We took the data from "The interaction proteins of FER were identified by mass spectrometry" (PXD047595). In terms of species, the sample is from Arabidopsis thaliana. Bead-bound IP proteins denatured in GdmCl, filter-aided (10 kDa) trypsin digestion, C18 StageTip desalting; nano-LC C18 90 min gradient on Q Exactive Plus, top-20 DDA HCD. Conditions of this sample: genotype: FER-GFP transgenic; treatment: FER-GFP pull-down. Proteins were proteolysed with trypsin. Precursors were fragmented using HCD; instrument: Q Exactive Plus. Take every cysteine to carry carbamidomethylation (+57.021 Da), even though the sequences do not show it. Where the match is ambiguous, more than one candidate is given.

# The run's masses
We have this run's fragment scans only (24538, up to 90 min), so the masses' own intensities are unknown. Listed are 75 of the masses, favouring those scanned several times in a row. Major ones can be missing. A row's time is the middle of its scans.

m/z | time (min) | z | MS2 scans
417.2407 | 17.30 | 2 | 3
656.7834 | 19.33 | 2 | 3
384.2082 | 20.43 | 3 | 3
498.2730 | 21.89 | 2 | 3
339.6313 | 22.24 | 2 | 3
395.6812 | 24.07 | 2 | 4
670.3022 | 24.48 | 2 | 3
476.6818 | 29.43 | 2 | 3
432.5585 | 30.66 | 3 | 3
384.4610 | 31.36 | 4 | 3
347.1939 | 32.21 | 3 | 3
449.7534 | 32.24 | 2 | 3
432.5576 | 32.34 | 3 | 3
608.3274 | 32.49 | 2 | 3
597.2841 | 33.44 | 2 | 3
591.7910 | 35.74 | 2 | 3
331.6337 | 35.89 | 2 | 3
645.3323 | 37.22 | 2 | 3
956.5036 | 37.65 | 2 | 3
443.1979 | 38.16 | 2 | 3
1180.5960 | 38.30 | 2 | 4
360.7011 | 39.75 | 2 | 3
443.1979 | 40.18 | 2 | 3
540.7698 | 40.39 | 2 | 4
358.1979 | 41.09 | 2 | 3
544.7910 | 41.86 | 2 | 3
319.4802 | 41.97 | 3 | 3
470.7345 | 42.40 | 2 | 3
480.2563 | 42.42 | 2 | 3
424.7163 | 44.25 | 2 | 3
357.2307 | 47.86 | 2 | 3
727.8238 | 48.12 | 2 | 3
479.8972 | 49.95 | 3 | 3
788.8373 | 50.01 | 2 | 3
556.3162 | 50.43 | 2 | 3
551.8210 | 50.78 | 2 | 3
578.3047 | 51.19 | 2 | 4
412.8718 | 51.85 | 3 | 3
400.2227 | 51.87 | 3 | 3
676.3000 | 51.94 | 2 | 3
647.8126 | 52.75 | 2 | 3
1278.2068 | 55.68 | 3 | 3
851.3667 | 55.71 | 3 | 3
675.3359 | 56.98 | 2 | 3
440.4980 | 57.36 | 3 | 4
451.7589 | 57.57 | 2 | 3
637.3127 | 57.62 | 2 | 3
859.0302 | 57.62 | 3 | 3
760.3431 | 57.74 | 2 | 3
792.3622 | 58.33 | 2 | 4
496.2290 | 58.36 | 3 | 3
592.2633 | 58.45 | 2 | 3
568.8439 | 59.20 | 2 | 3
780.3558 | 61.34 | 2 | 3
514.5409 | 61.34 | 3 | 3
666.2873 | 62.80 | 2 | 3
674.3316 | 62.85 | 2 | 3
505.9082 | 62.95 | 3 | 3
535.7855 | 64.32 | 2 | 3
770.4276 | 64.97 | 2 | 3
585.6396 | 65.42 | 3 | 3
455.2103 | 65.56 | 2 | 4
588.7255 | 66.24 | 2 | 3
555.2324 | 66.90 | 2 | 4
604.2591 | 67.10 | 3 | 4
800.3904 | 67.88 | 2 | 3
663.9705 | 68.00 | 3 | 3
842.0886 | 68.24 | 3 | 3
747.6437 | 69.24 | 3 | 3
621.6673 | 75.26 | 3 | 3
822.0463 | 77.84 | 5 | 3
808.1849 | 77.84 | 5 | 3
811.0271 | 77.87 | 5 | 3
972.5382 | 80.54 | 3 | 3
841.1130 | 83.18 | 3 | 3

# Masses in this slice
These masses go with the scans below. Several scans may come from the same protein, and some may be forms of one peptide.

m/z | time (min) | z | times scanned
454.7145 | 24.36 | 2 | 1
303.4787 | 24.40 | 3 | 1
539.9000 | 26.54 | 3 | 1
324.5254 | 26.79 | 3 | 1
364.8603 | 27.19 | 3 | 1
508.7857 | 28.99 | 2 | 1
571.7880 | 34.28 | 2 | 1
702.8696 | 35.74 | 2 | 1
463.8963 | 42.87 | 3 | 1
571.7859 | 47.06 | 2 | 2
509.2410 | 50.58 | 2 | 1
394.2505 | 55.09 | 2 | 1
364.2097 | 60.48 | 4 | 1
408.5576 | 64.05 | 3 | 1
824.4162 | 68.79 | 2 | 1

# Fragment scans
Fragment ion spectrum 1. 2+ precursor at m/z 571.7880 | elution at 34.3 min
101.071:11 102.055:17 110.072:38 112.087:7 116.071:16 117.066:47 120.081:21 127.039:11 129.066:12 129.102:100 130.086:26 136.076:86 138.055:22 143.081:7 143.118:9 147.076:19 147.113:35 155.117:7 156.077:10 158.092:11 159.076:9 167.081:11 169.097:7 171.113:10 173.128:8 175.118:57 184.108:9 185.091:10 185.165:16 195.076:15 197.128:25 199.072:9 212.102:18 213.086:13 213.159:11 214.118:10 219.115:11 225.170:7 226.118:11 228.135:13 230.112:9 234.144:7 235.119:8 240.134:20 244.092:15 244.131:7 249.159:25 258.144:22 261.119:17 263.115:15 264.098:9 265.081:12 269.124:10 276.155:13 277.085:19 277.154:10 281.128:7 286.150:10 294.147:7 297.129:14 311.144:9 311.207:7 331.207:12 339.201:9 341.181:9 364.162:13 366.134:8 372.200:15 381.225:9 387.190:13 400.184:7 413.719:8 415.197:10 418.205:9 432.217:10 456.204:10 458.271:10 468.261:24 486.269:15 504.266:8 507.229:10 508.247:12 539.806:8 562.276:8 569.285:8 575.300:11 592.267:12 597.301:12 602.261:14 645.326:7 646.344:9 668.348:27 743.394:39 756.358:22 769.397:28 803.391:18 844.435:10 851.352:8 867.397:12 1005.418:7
Identified fragments: 147.113 is y1 +K | 276.155 is y2 +E | 504.266 is y4 +VE | 575.300 is y5 +A | 646.344 is y6 +A | 743.394 is y7 +P | 372.200 is y7^2 | 844.435 is y8 +T | 212.102 is b2 +NP | 400.184 is b4 +ST | 129.102 is y1-H2O | 130.086 is y1-NH3 | 258.144 is y2-H2O | 387.190 is y3-H2O | 413.719 is y8-H2O^2 | 195.076 is b2-NH3 | 281.128 is b3-H2O | 184.108 is a2 | 102.055 is Imm-E
First choice: NPSTPAAVEEK
Confidence: confident, 99%

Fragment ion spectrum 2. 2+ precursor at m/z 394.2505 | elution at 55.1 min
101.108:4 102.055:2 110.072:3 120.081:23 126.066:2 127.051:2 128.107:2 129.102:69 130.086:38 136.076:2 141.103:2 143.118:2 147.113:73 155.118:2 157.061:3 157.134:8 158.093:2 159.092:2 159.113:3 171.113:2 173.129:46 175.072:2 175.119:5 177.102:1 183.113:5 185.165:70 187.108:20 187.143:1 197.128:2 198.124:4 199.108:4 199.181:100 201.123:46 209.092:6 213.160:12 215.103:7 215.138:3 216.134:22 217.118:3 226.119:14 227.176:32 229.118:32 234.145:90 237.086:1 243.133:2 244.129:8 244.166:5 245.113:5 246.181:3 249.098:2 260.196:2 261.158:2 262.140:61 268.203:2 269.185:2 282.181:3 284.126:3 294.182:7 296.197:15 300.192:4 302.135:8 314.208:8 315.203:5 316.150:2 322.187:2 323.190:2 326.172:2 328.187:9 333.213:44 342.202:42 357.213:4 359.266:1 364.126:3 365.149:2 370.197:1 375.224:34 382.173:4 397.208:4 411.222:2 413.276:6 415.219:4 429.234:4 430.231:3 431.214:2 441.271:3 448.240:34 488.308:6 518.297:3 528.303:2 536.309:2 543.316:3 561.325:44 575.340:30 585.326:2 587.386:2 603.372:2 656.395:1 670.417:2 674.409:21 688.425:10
Identified fragments: 147.113 is y1 +K | 262.140 is y2 +D | 375.224 is y3 +I | 488.308 is y4 +I | 575.340 is y5 +S | 688.425 is y6 +L | 213.160 is b2 +VL | 300.192 is b3 +S | 413.276 is b4 +I | 129.102 is y1-H2O | 130.086 is y1-NH3 | 244.129 is y2-H2O | 245.113 is y2-NH3 | 357.213 is y3-H2O | 670.417 is y6-H2O | 282.181 is b3-H2O | 185.165 is a2 | 296.197 is internal LSI-H2O | 314.208 is internal LSI | 342.202 is internal IID | 429.234 is internal SIID | 101.108 is Imm-K
First choice: VLSIIDK
Confidence: fairly confident, 90%
Probably co-isolated: ILIDVSK, 2+, precursor 394.25. Ions: 227.176 is b2 | 234.145 is y2 | 333.213 is y3 | 448.240 is y4 | 561.325 is y5 | 674.409 is y6

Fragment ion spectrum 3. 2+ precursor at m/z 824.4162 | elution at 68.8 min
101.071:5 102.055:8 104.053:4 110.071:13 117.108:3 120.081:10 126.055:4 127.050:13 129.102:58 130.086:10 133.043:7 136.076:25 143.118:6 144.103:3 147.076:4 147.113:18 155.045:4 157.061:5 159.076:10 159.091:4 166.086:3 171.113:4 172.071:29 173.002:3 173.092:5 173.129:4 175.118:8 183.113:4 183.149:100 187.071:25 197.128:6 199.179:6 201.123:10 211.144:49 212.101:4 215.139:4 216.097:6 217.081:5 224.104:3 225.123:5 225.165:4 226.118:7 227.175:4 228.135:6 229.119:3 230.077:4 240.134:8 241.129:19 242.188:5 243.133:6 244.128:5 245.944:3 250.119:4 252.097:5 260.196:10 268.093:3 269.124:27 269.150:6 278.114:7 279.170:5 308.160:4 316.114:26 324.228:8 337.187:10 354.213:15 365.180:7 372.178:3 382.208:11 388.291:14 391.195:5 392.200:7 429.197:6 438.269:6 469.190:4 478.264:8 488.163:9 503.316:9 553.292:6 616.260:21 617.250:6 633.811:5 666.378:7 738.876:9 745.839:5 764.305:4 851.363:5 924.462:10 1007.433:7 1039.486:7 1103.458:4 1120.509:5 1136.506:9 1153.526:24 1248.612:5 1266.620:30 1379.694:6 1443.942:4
Identified fragments: 147.113 is y1 +K | 260.196 is y2 +L | 388.291 is y3 +K | 503.316 is y4 +D | 666.378 is y5 +Y | 924.462 is y7 +EE | 1039.486 is y8 +D | 1153.526 is y9 +N | 1266.620 is y10 +L | 633.811 is y10^2 | 1379.694 is y11 +I | 738.876 is y12^2 +P | 172.071 is b2 +GN | 269.124 is b3 +P | 382.208 is b4 +I | 129.102 is y1-H2O | 130.086 is y1-NH3 | 1136.506 is y9-NH3 | 1248.612 is y10-H2O | 155.045 is b2-NH3 | 252.097 is b3-NH3 | 365.180 is b4-NH3 | 478.264 is b5-NH3 | 241.129 is a3 | 354.213 is a4 | 324.228 is internal PIL | 438.269 is internal NPIL | 488.163 is internal NDEE | 553.292 is internal PILND | 102.055 is Imm-E | 136.076 is Imm-Y
First choice: GNPILNDEEYDKLK
Confidence: confident, 99%

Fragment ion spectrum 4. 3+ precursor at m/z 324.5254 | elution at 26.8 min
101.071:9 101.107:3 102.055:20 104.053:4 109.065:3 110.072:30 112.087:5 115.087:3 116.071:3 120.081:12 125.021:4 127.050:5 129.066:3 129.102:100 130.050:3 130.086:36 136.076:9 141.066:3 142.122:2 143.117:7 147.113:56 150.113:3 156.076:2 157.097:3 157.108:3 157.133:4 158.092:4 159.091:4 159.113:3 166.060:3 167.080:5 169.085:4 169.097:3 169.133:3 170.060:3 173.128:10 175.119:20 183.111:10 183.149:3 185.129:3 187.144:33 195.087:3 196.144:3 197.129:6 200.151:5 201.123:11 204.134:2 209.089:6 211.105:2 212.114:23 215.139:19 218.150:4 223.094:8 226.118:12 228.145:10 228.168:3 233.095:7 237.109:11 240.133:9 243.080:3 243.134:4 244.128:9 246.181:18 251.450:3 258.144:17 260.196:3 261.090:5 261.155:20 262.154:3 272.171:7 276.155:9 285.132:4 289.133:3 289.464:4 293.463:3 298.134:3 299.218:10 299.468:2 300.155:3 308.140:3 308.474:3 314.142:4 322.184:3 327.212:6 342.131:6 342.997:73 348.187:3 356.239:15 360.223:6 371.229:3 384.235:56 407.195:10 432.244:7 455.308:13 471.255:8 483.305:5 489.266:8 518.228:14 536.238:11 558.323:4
Identified fragments: 147.113 is y1 +K | 261.155 is y2 +N | 360.223 is y3 +V | 489.266 is y4 +E | 228.145 is b2 +RA | 327.212 is b3 +V | 384.235 is b4 +G | 483.305 is b5 +V | 129.102 is y1-H2O | 130.086 is y1-NH3 | 244.128 is y2-NH3 | 471.255 is y4-H2O | 200.151 is a2 | 299.218 is a3 | 356.239 is a4 | 455.308 is a5 | 101.107 is Imm-K | 102.055 is Imm-E | 112.087 is Imm-R-NH3
First choice: RAVGVEVNK
Confidence: confident, 99%

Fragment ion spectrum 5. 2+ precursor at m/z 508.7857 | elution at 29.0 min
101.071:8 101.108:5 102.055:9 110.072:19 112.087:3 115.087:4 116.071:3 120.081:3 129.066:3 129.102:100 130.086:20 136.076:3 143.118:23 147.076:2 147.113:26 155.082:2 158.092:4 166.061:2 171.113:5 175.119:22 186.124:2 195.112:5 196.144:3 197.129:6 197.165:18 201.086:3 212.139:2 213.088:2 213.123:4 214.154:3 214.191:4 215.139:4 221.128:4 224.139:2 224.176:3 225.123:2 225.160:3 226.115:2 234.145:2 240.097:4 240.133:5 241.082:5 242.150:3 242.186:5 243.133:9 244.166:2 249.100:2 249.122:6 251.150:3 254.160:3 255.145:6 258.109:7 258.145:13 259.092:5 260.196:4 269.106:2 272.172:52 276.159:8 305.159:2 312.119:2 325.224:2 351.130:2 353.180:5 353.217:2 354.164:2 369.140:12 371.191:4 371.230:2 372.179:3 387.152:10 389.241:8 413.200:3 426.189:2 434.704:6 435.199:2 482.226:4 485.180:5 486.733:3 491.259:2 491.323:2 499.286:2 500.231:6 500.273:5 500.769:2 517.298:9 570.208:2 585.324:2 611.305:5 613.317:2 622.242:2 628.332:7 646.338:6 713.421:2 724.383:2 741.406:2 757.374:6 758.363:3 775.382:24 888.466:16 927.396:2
Identified fragments: 147.113 is y1 +K | 276.159 is y2 +E | 389.241 is y3 +L | 517.298 is y4 +Q | 646.338 is y5 +E | 775.382 is y6 +E | 888.466 is y7 +I | 242.186 is b2 +KI | 371.230 is b3 +E | 500.273 is b4 +E | 628.332 is b5 +Q | 741.406 is b6 +L | 129.102 is y1-H2O | 130.086 is y1-NH3 | 258.145 is y2-H2O | 499.286 is y4-H2O | 757.374 is y6-H2O | 758.363 is y6-NH3 | 224.176 is b2-H2O | 225.160 is b2-NH3 | 353.217 is b3-H2O | 611.305 is b5-NH3 | 724.383 is b6-NH3 | 101.108 is a1 | 214.191 is a2 | 713.421 is a6 | 353.180 is internal EQL-H2O | 354.164 is internal IEE-H2O | 369.140 is internal EEQ-H2O | 371.191 is internal EQL | 372.179 is internal IEE | 387.152 is internal EEQ | 101.071 is Imm-Q | 102.055 is Imm-E
First choice: KIEEQLEK
Confidence: fairly confident, 90%

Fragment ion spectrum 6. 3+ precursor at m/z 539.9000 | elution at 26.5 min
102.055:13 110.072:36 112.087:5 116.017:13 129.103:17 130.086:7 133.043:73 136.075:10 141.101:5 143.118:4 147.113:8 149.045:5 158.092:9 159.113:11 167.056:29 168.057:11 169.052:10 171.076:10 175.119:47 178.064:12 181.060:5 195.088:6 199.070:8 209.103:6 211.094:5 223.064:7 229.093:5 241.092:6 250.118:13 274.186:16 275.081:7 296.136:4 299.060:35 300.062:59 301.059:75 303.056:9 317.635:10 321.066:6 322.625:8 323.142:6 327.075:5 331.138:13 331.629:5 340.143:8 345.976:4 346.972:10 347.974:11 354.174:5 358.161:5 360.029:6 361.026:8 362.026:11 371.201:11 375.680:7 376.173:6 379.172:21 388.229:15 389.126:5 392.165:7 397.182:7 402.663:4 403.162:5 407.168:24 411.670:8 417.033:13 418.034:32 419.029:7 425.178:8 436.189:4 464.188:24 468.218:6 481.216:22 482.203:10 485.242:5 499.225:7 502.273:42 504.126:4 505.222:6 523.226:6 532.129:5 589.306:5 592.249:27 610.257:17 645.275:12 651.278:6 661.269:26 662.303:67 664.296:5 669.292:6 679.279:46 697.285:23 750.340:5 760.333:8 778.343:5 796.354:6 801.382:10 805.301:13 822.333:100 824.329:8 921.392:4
Identified fragments: 175.119 is y1 +R | 274.186 is y2 +V | 388.229 is y3 +N | 502.273 is y4 +N | 662.303 is y5 +C | 822.333 is y6 +C | 411.670 is y6^2 | 425.178 is b4 | 482.203 is b5 +G | 610.257 is b6 +Q | 697.285 is b7 +S | 796.354 is b8 +V | 158.092 is y1-NH3 | 371.201 is y3-NH3 | 485.242 is y4-NH3 | 645.275 is y5-NH3 | 323.142 is y5-NH3^2 | 805.301 is y6-NH3 | 199.070 is b2-H2O | 407.168 is b4-H2O | 464.188 is b5-H2O | 592.249 is b6-H2O | 679.279 is b7-H2O | 340.143 is b7-H2O^2 | 778.343 is b8-H2O | 102.055 is a1 | 397.182 is a4 | 669.292 is a7 | 195.088 is internal HG | 209.103 is internal AH | 229.093 is internal NN | 275.081 is internal CN | 296.136 is internal SAH | 321.066 is internal CC | 389.126 is internal CNN | 110.072 is Imm-H | 112.087 is Imm-R-NH3 | 133.043 is Imm-C(cam)
First choice: ESAHGQSVCCNNVR
Confidence: confident, 99%

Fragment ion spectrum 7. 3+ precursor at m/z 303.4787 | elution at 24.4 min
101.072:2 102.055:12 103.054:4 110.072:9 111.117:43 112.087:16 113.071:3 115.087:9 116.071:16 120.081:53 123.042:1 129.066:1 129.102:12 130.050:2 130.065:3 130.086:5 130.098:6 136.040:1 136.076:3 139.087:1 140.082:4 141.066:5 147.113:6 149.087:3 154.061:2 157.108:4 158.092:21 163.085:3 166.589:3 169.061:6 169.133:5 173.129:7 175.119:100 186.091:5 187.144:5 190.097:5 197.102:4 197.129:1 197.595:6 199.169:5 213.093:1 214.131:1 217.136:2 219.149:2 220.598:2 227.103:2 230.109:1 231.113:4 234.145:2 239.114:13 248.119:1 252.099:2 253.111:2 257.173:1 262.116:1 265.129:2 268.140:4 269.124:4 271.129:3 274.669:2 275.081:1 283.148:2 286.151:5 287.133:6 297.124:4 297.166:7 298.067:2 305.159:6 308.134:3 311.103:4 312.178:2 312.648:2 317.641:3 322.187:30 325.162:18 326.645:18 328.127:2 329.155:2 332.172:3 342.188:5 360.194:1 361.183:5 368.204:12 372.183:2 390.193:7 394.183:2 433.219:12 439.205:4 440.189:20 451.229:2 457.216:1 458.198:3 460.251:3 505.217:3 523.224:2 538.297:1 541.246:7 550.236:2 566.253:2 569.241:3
Identified fragments: 175.119 is y1 +R | 322.187 is y2 +F | 451.229 is y3 +E | 566.253 is y4 +D | 390.193 is y6^2 +GR | 458.198 is b4 | 157.108 is y1-H2O | 158.092 is y1-NH3 | 305.159 is y2-NH3 | 433.219 is y3-H2O | 169.061 is b2-H2O | 325.162 is b3-H2O | 163.085 is b3-H2O^2 | 440.189 is b4-H2O | 220.598 is b4-H2O^2 | 102.055 is a1 | 214.131 is internal GR | 329.155 is internal GRD | 112.087 is Imm-R-NH3 | 120.081 is Imm-F
First choice: EGRDEFR
Confidence: confident, 99%

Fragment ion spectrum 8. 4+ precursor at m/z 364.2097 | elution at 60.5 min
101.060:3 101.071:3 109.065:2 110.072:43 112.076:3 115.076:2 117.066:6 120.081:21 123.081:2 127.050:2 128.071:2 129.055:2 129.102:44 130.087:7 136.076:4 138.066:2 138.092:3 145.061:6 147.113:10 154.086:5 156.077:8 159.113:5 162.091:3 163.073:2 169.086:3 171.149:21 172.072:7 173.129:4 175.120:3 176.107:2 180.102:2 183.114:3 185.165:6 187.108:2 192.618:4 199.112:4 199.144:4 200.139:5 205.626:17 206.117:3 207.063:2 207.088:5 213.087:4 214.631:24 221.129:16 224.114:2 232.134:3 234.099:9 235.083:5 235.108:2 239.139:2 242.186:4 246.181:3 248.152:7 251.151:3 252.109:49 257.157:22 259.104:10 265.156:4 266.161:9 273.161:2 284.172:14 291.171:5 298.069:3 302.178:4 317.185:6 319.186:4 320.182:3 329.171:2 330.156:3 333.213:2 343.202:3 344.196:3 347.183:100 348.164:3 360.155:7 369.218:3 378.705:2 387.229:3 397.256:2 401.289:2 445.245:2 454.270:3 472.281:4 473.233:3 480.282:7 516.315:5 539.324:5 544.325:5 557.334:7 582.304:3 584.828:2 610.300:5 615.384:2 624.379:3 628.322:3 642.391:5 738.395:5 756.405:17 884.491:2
Identified fragments: 147.113 is y1 +K | 284.172 is y2 +H | 397.256 is y3 +L | 544.325 is y4 +F | 756.405 is y6 +PD | 378.705 is y6^2 | 584.828 is y10^2 | 199.144 is b2 +VV | 343.202 is b4 +SG | 129.102 is y1-H2O | 130.087 is y1-NH3 | 266.161 is y2-H2O | 738.395 is y6-H2O | 171.149 is a2 | 259.104 is internal SGN | 360.155 is internal PDF | 610.300 is internal PDFLH | 110.072 is Imm-H | 120.081 is Imm-F
First choice: VVSGNLKPDFLHK
Confidence: confident, 99%

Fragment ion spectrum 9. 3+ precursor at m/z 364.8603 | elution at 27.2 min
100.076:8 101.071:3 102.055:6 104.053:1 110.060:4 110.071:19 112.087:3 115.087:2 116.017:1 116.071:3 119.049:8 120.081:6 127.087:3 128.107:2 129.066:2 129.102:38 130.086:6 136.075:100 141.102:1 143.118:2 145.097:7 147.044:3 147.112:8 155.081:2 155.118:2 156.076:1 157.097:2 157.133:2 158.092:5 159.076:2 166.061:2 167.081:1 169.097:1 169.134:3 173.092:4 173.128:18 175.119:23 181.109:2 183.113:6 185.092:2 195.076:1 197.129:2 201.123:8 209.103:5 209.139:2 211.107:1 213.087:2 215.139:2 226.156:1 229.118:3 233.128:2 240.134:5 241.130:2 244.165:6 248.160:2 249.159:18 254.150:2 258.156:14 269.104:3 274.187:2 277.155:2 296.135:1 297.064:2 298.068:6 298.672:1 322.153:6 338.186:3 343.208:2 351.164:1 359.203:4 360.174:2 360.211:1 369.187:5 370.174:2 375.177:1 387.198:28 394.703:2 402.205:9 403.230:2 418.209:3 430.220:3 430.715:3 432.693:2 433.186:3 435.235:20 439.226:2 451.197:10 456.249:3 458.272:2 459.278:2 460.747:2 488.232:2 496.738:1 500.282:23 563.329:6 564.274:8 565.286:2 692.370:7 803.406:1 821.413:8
Identified fragments: 175.119 is y1 +R | 338.186 is y2 +Y | 435.235 is y3 +P | 563.329 is y4 +K | 692.370 is y5 +E | 821.413 is y6 +E | 460.747 is y7^2 +V | 173.092 is b2 +AT | 158.092 is y1-NH3 | 418.209 is y3-NH3 | 803.406 is y6-H2O | 402.205 is y6-H2O^2 | 155.081 is b2-H2O | 254.150 is b3-H2O | 145.097 is a2 | 244.165 is a3 | 102.055 is Imm-E | 112.087 is Imm-R-NH3 | 136.075 is Imm-Y
First choice: ATVEEKPYR
Confidence: confident, 99%

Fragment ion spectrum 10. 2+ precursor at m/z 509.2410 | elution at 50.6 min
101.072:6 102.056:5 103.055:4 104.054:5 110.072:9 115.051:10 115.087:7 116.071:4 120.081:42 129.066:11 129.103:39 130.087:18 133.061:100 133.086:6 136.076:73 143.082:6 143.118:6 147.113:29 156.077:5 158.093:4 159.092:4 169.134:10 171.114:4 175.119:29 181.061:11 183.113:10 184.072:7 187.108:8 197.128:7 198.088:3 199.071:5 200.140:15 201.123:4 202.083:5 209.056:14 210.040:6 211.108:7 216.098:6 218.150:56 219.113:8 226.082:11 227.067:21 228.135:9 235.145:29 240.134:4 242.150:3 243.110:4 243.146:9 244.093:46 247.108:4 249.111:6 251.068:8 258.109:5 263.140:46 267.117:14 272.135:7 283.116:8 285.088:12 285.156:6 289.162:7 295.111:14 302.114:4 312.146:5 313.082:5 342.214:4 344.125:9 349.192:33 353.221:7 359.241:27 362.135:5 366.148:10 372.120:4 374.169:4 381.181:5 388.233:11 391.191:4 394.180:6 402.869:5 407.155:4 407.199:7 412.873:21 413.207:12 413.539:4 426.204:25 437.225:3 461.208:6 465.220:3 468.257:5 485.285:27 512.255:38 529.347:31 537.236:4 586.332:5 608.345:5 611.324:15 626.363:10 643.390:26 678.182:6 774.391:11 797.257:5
Identified fragments: 147.113 is y1 +K | 218.150 is y2 +A | 349.192 is y3 +M | 512.255 is y4 +Y | 611.324 is y5 +V | 774.391 is y6 +Y | 244.093 is b2 +DQ | 407.155 is b3 +Y | 129.103 is y1-H2O | 130.087 is y1-NH3 | 200.140 is y2-H2O | 201.123 is y2-NH3 | 226.082 is b2-H2O | 227.067 is b2-NH3 | 216.098 is a2 | 366.148 is internal YMA | 394.180 is internal VYM | 426.204 is internal YVY | 465.220 is internal VYMA | 101.072 is Imm-Q | 104.054 is Imm-M | 136.076 is Imm-Y
First choice: DQYVYMAK
Confidence: confident, 99%

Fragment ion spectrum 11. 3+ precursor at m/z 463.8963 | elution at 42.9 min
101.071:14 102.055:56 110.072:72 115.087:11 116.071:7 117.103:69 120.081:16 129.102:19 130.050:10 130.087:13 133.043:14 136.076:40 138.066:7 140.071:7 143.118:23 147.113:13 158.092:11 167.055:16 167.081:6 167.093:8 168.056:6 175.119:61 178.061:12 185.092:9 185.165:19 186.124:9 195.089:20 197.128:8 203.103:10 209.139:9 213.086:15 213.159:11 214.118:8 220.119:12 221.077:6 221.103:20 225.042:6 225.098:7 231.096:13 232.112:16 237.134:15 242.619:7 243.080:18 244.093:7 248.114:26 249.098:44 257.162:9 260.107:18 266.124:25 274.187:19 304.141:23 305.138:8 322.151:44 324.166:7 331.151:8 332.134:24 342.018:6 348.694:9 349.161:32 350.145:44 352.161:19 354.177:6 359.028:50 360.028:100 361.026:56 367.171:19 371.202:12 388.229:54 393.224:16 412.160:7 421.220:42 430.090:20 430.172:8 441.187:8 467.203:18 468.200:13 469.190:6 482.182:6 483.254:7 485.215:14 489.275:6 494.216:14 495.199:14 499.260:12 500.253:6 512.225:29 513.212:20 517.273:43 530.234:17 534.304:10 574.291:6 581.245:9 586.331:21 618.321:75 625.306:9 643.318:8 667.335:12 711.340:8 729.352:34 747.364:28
Identified fragments: 175.119 is y1 +R | 274.187 is y2 +V | 388.229 is y3 +N | 517.273 is y4 +E | 618.321 is y5 +T | 747.364 is y6 +E | 266.124 is b2 +QH | 367.171 is b3 +T | 530.234 is b4 +Y | 643.318 is b5 +I | 158.092 is y1-NH3 | 257.162 is y2-NH3 | 371.202 is y3-NH3 | 499.260 is y4-H2O | 729.352 is y6-H2O | 248.114 is b2-H2O | 249.098 is b2-NH3 | 349.161 is b3-H2O | 350.145 is b3-NH3 | 512.225 is b4-H2O | 513.212 is b4-NH3 | 625.306 is b5-H2O | 101.071 is a1 | 102.055 is Imm-E | 110.072 is Imm-H | 136.076 is Imm-Y
First choice: QHTYIETENVR
Confidence: confident, 99%

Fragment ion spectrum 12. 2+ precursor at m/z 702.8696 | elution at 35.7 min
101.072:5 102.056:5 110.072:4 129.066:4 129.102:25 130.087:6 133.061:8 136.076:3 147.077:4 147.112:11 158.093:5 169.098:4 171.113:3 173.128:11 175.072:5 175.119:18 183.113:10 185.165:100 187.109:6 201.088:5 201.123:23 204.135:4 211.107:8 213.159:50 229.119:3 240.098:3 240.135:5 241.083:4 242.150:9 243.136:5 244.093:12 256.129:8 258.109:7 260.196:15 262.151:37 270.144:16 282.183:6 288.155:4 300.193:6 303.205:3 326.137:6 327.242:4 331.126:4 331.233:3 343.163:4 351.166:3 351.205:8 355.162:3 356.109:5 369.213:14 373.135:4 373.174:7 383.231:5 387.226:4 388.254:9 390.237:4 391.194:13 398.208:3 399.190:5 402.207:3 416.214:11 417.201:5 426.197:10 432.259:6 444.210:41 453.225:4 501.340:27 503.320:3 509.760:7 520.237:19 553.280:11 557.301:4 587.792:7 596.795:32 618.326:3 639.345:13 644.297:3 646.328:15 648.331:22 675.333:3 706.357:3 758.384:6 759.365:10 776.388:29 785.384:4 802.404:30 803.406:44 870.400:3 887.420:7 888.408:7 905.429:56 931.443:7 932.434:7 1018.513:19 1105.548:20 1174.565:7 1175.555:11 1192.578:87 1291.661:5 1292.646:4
Identified fragments: 175.119 is y1 +R | 262.151 is y2 +S | 391.194 is y3 +E | 520.237 is y4 +E | 648.331 is y5 +K | 776.388 is y6 +Q | 905.429 is y7 +E | 453.225 is y7^2 | 1018.513 is y8 +I | 509.760 is y8^2 | 1105.548 is y9 +S | 553.280 is y9^2 | 1192.578 is y10 +S | 596.795 is y10^2 | 1291.661 is y11 +V | 646.328 is y11^2 | 213.159 is b2 +IV | 300.193 is b3 +S | 387.226 is b4 +S | 158.093 is y1-NH3 | 758.384 is y6-H2O | 759.365 is y6-NH3 | 887.420 is y7-H2O | 888.408 is y7-NH3 | 444.210 is y7-H2O^2 | 1174.565 is y10-H2O | 1175.555 is y10-NH3 | 587.792 is y10-H2O^2 | 282.183 is b3-H2O | 369.213 is b4-H2O | 185.165 is a2 | 147.077 is internal SS-CO | 169.098 is internal VS-H2O | 173.128 is internal SI-CO | 175.072 is internal SS | 183.113 is internal SI-H2O | 187.109 is internal VS | 201.123 is internal SI | 240.098 is internal EQ-H2O | 243.136 is internal IE | 258.109 is internal EQ | 270.144 is internal SSI-H2O | 288.155 is internal SSI | 417.201 is internal SSIE | 101.072 is Imm-Q | 102.056 is Imm-E
First choice: IVSSIEQKEESR
Confidence: confident, 99%

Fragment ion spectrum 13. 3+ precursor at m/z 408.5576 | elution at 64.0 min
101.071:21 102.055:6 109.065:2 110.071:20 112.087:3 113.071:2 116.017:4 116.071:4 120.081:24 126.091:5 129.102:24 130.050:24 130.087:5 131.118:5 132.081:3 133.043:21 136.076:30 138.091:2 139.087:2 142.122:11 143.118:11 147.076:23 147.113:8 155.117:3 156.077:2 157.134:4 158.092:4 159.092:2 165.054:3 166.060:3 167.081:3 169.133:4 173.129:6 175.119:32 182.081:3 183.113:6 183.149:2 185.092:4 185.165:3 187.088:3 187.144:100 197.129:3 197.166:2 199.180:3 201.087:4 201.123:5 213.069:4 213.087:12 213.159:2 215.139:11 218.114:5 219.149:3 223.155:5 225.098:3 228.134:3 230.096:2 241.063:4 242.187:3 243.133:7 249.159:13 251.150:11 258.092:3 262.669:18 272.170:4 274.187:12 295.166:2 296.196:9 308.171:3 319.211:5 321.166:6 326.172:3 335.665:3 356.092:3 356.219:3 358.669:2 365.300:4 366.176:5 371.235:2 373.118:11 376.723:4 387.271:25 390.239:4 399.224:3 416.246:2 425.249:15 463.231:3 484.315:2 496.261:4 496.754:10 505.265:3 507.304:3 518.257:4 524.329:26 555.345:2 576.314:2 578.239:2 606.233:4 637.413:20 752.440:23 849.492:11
Identified fragments: 175.119 is y1 +R | 274.187 is y2 +V | 387.271 is y3 +I | 524.329 is y4 +H | 262.669 is y4^2 | 637.413 is y5 +L | 319.211 is y5^2 | 752.440 is y6 +D | 376.723 is y6^2 | 849.492 is y7 +P | 425.249 is y7^2 | 505.265 is y8^2 +C | 215.139 is b2 +TI | 158.092 is y1-NH3 | 507.304 is y4-NH3 | 416.246 is y7-H2O^2 | 496.261 is y8-H2O^2 | 496.754 is y8-NH3^2 | 197.129 is b2-H2O | 187.144 is a2 | 185.092 is internal PD-CO | 185.165 is internal IV-CO | 213.087 is internal PD | 213.159 is internal IV | 223.155 is internal LH-CO | 230.096 is internal CP-CO | 251.150 is internal LH | 258.092 is internal CP | 326.172 is internal PDL | 366.176 is internal DLH | 373.118 is internal CPD | 463.231 is internal PDLH | 576.314 is internal PDLHI | 110.071 is Imm-H | 112.087 is Imm-R-NH3 | 133.043 is Imm-C(cam)
First choice: TICPDLHIVR
Confidence: confident, 99%

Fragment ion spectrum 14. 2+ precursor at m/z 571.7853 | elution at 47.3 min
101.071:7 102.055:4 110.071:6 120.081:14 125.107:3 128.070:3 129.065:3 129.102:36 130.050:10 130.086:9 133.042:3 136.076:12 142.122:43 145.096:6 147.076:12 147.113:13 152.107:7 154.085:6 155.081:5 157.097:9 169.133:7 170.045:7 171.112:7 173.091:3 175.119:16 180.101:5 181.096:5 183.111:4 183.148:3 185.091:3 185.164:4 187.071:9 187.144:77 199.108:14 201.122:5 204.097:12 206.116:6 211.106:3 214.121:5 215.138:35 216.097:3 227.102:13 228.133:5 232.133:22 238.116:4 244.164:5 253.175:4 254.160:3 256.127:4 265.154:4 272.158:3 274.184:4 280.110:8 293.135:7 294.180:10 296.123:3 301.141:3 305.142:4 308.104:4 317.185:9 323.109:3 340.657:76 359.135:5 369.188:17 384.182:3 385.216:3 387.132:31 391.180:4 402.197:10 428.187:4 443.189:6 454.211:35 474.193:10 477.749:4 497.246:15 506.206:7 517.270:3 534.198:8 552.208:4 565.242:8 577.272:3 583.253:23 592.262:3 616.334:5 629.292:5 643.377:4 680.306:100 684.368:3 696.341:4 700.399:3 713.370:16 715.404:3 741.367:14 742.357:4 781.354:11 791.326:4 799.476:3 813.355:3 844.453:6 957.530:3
Identified fragments: 147.076 is y1 +Q | 204.097 is y2 +G | 305.142 is y3 +T | 402.197 is y4 +P | 254.160 is b2 +RP | 369.188 is b3 +D | 497.246 is b4 +Q | 741.367 is b6 +PF | 129.065 is y1-H2O | 130.050 is y1-NH3 | 187.071 is y2-NH3 | 384.182 is y4-H2O | 629.292 is y6-NH3 | 577.272 is b5-NH3 | 713.370 is a6 | 101.071 is Imm-Q | 120.081 is Imm-F
First choice: RPDQPFPTGQ
Confidence: fairly confident, 85%

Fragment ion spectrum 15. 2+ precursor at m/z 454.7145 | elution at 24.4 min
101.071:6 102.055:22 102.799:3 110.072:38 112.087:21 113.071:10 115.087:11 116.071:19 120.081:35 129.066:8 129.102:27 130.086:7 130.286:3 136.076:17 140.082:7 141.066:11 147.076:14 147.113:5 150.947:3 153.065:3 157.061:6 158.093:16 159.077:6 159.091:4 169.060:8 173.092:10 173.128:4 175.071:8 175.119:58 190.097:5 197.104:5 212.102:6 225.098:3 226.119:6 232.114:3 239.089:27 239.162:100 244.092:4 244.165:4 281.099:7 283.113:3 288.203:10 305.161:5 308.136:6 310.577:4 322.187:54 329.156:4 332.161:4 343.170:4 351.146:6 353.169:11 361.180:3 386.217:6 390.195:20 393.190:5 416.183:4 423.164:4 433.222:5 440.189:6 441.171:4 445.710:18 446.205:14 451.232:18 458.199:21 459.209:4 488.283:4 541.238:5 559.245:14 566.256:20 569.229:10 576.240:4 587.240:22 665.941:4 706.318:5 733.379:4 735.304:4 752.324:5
The same neutral mass as scan 7, at another charge and at about the same time. Recurring here: scan 7's b4, y1, y2, y3, y4 and y6^2.
Identified fragments: 175.119 is y1 +R | 322.187 is y2 +F | 451.232 is y3 +E | 566.256 is y4 +D | 390.195 is y6^2 +GR | 343.170 is b3 +EGR | 458.199 is b4 +D | 587.240 is b5 +E | 158.093 is y1-NH3 | 305.161 is y2-NH3 | 433.222 is y3-H2O | 353.169 is y5-NH3^2 | 169.060 is b2-H2O | 440.189 is b4-H2O | 441.171 is b4-NH3 | 569.229 is b5-H2O | 102.055 is a1 | 159.077 is a2 | 559.245 is a5 | 445.710 is precursor-H2O^2 | 446.205 is precursor-NH3^2 | 329.156 is internal GRD | 112.087 is Imm-R-NH3 | 120.081 is Imm-F
First choice: EGRDEFR
Confidence: confident, 98%

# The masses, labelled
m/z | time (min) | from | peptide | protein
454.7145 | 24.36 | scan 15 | EGRDEFR | NIT1 (or a close relative)
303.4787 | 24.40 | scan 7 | EGRDEFR | NIT1 (or a close relative)
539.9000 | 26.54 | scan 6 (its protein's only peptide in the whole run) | ESAHGQSVCCNNVR | 6,7-dimethyl-8-ribityllumazine synthase (Q9LHC4) (rests on one peptide)
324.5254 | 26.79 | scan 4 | RAVGVEVNK | RPL21E (or a close relative)
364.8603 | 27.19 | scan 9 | ATVEEKPYR | SAD2
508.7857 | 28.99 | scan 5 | KIEEQLEK | -
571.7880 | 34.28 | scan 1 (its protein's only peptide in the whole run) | NPSTPAAVEEK | ADS2 (rests on one peptide)
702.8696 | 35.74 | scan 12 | IVSSIEQKEESR | GRF6 (or a close relative)
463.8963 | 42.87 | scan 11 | QHTYIETENVR | At5g05010
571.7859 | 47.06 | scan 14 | RPDQPFPTGQ | At5g05010
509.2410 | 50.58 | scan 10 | DQYVYMAK | GRF6 (or a close relative)
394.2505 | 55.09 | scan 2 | VLSIIDK | -
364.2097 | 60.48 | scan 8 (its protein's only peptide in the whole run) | VVSGNLKPDFLHK | ND4 (rests on one peptide)
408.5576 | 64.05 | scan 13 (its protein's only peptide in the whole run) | TICPDLHIVR | VPS29 (rests on one peptide)
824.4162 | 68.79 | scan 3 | GNPILNDEEYDKLK | PGRL1A

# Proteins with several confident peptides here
- Scans 10 and 12: 2 peptides of 14-3-3-like protein G-BOX factor 14 lambda (GRF6, P48349). These scans cover residues 8-15 and 68-79 of its 248 residues. Each could also come from a close relative.
- Scans 11 and 14: 2 peptides of Coatomer subunit delta (At5g05010, Q93Y22). These scans cover residues 45-55 and 359-368 of its 527 residues.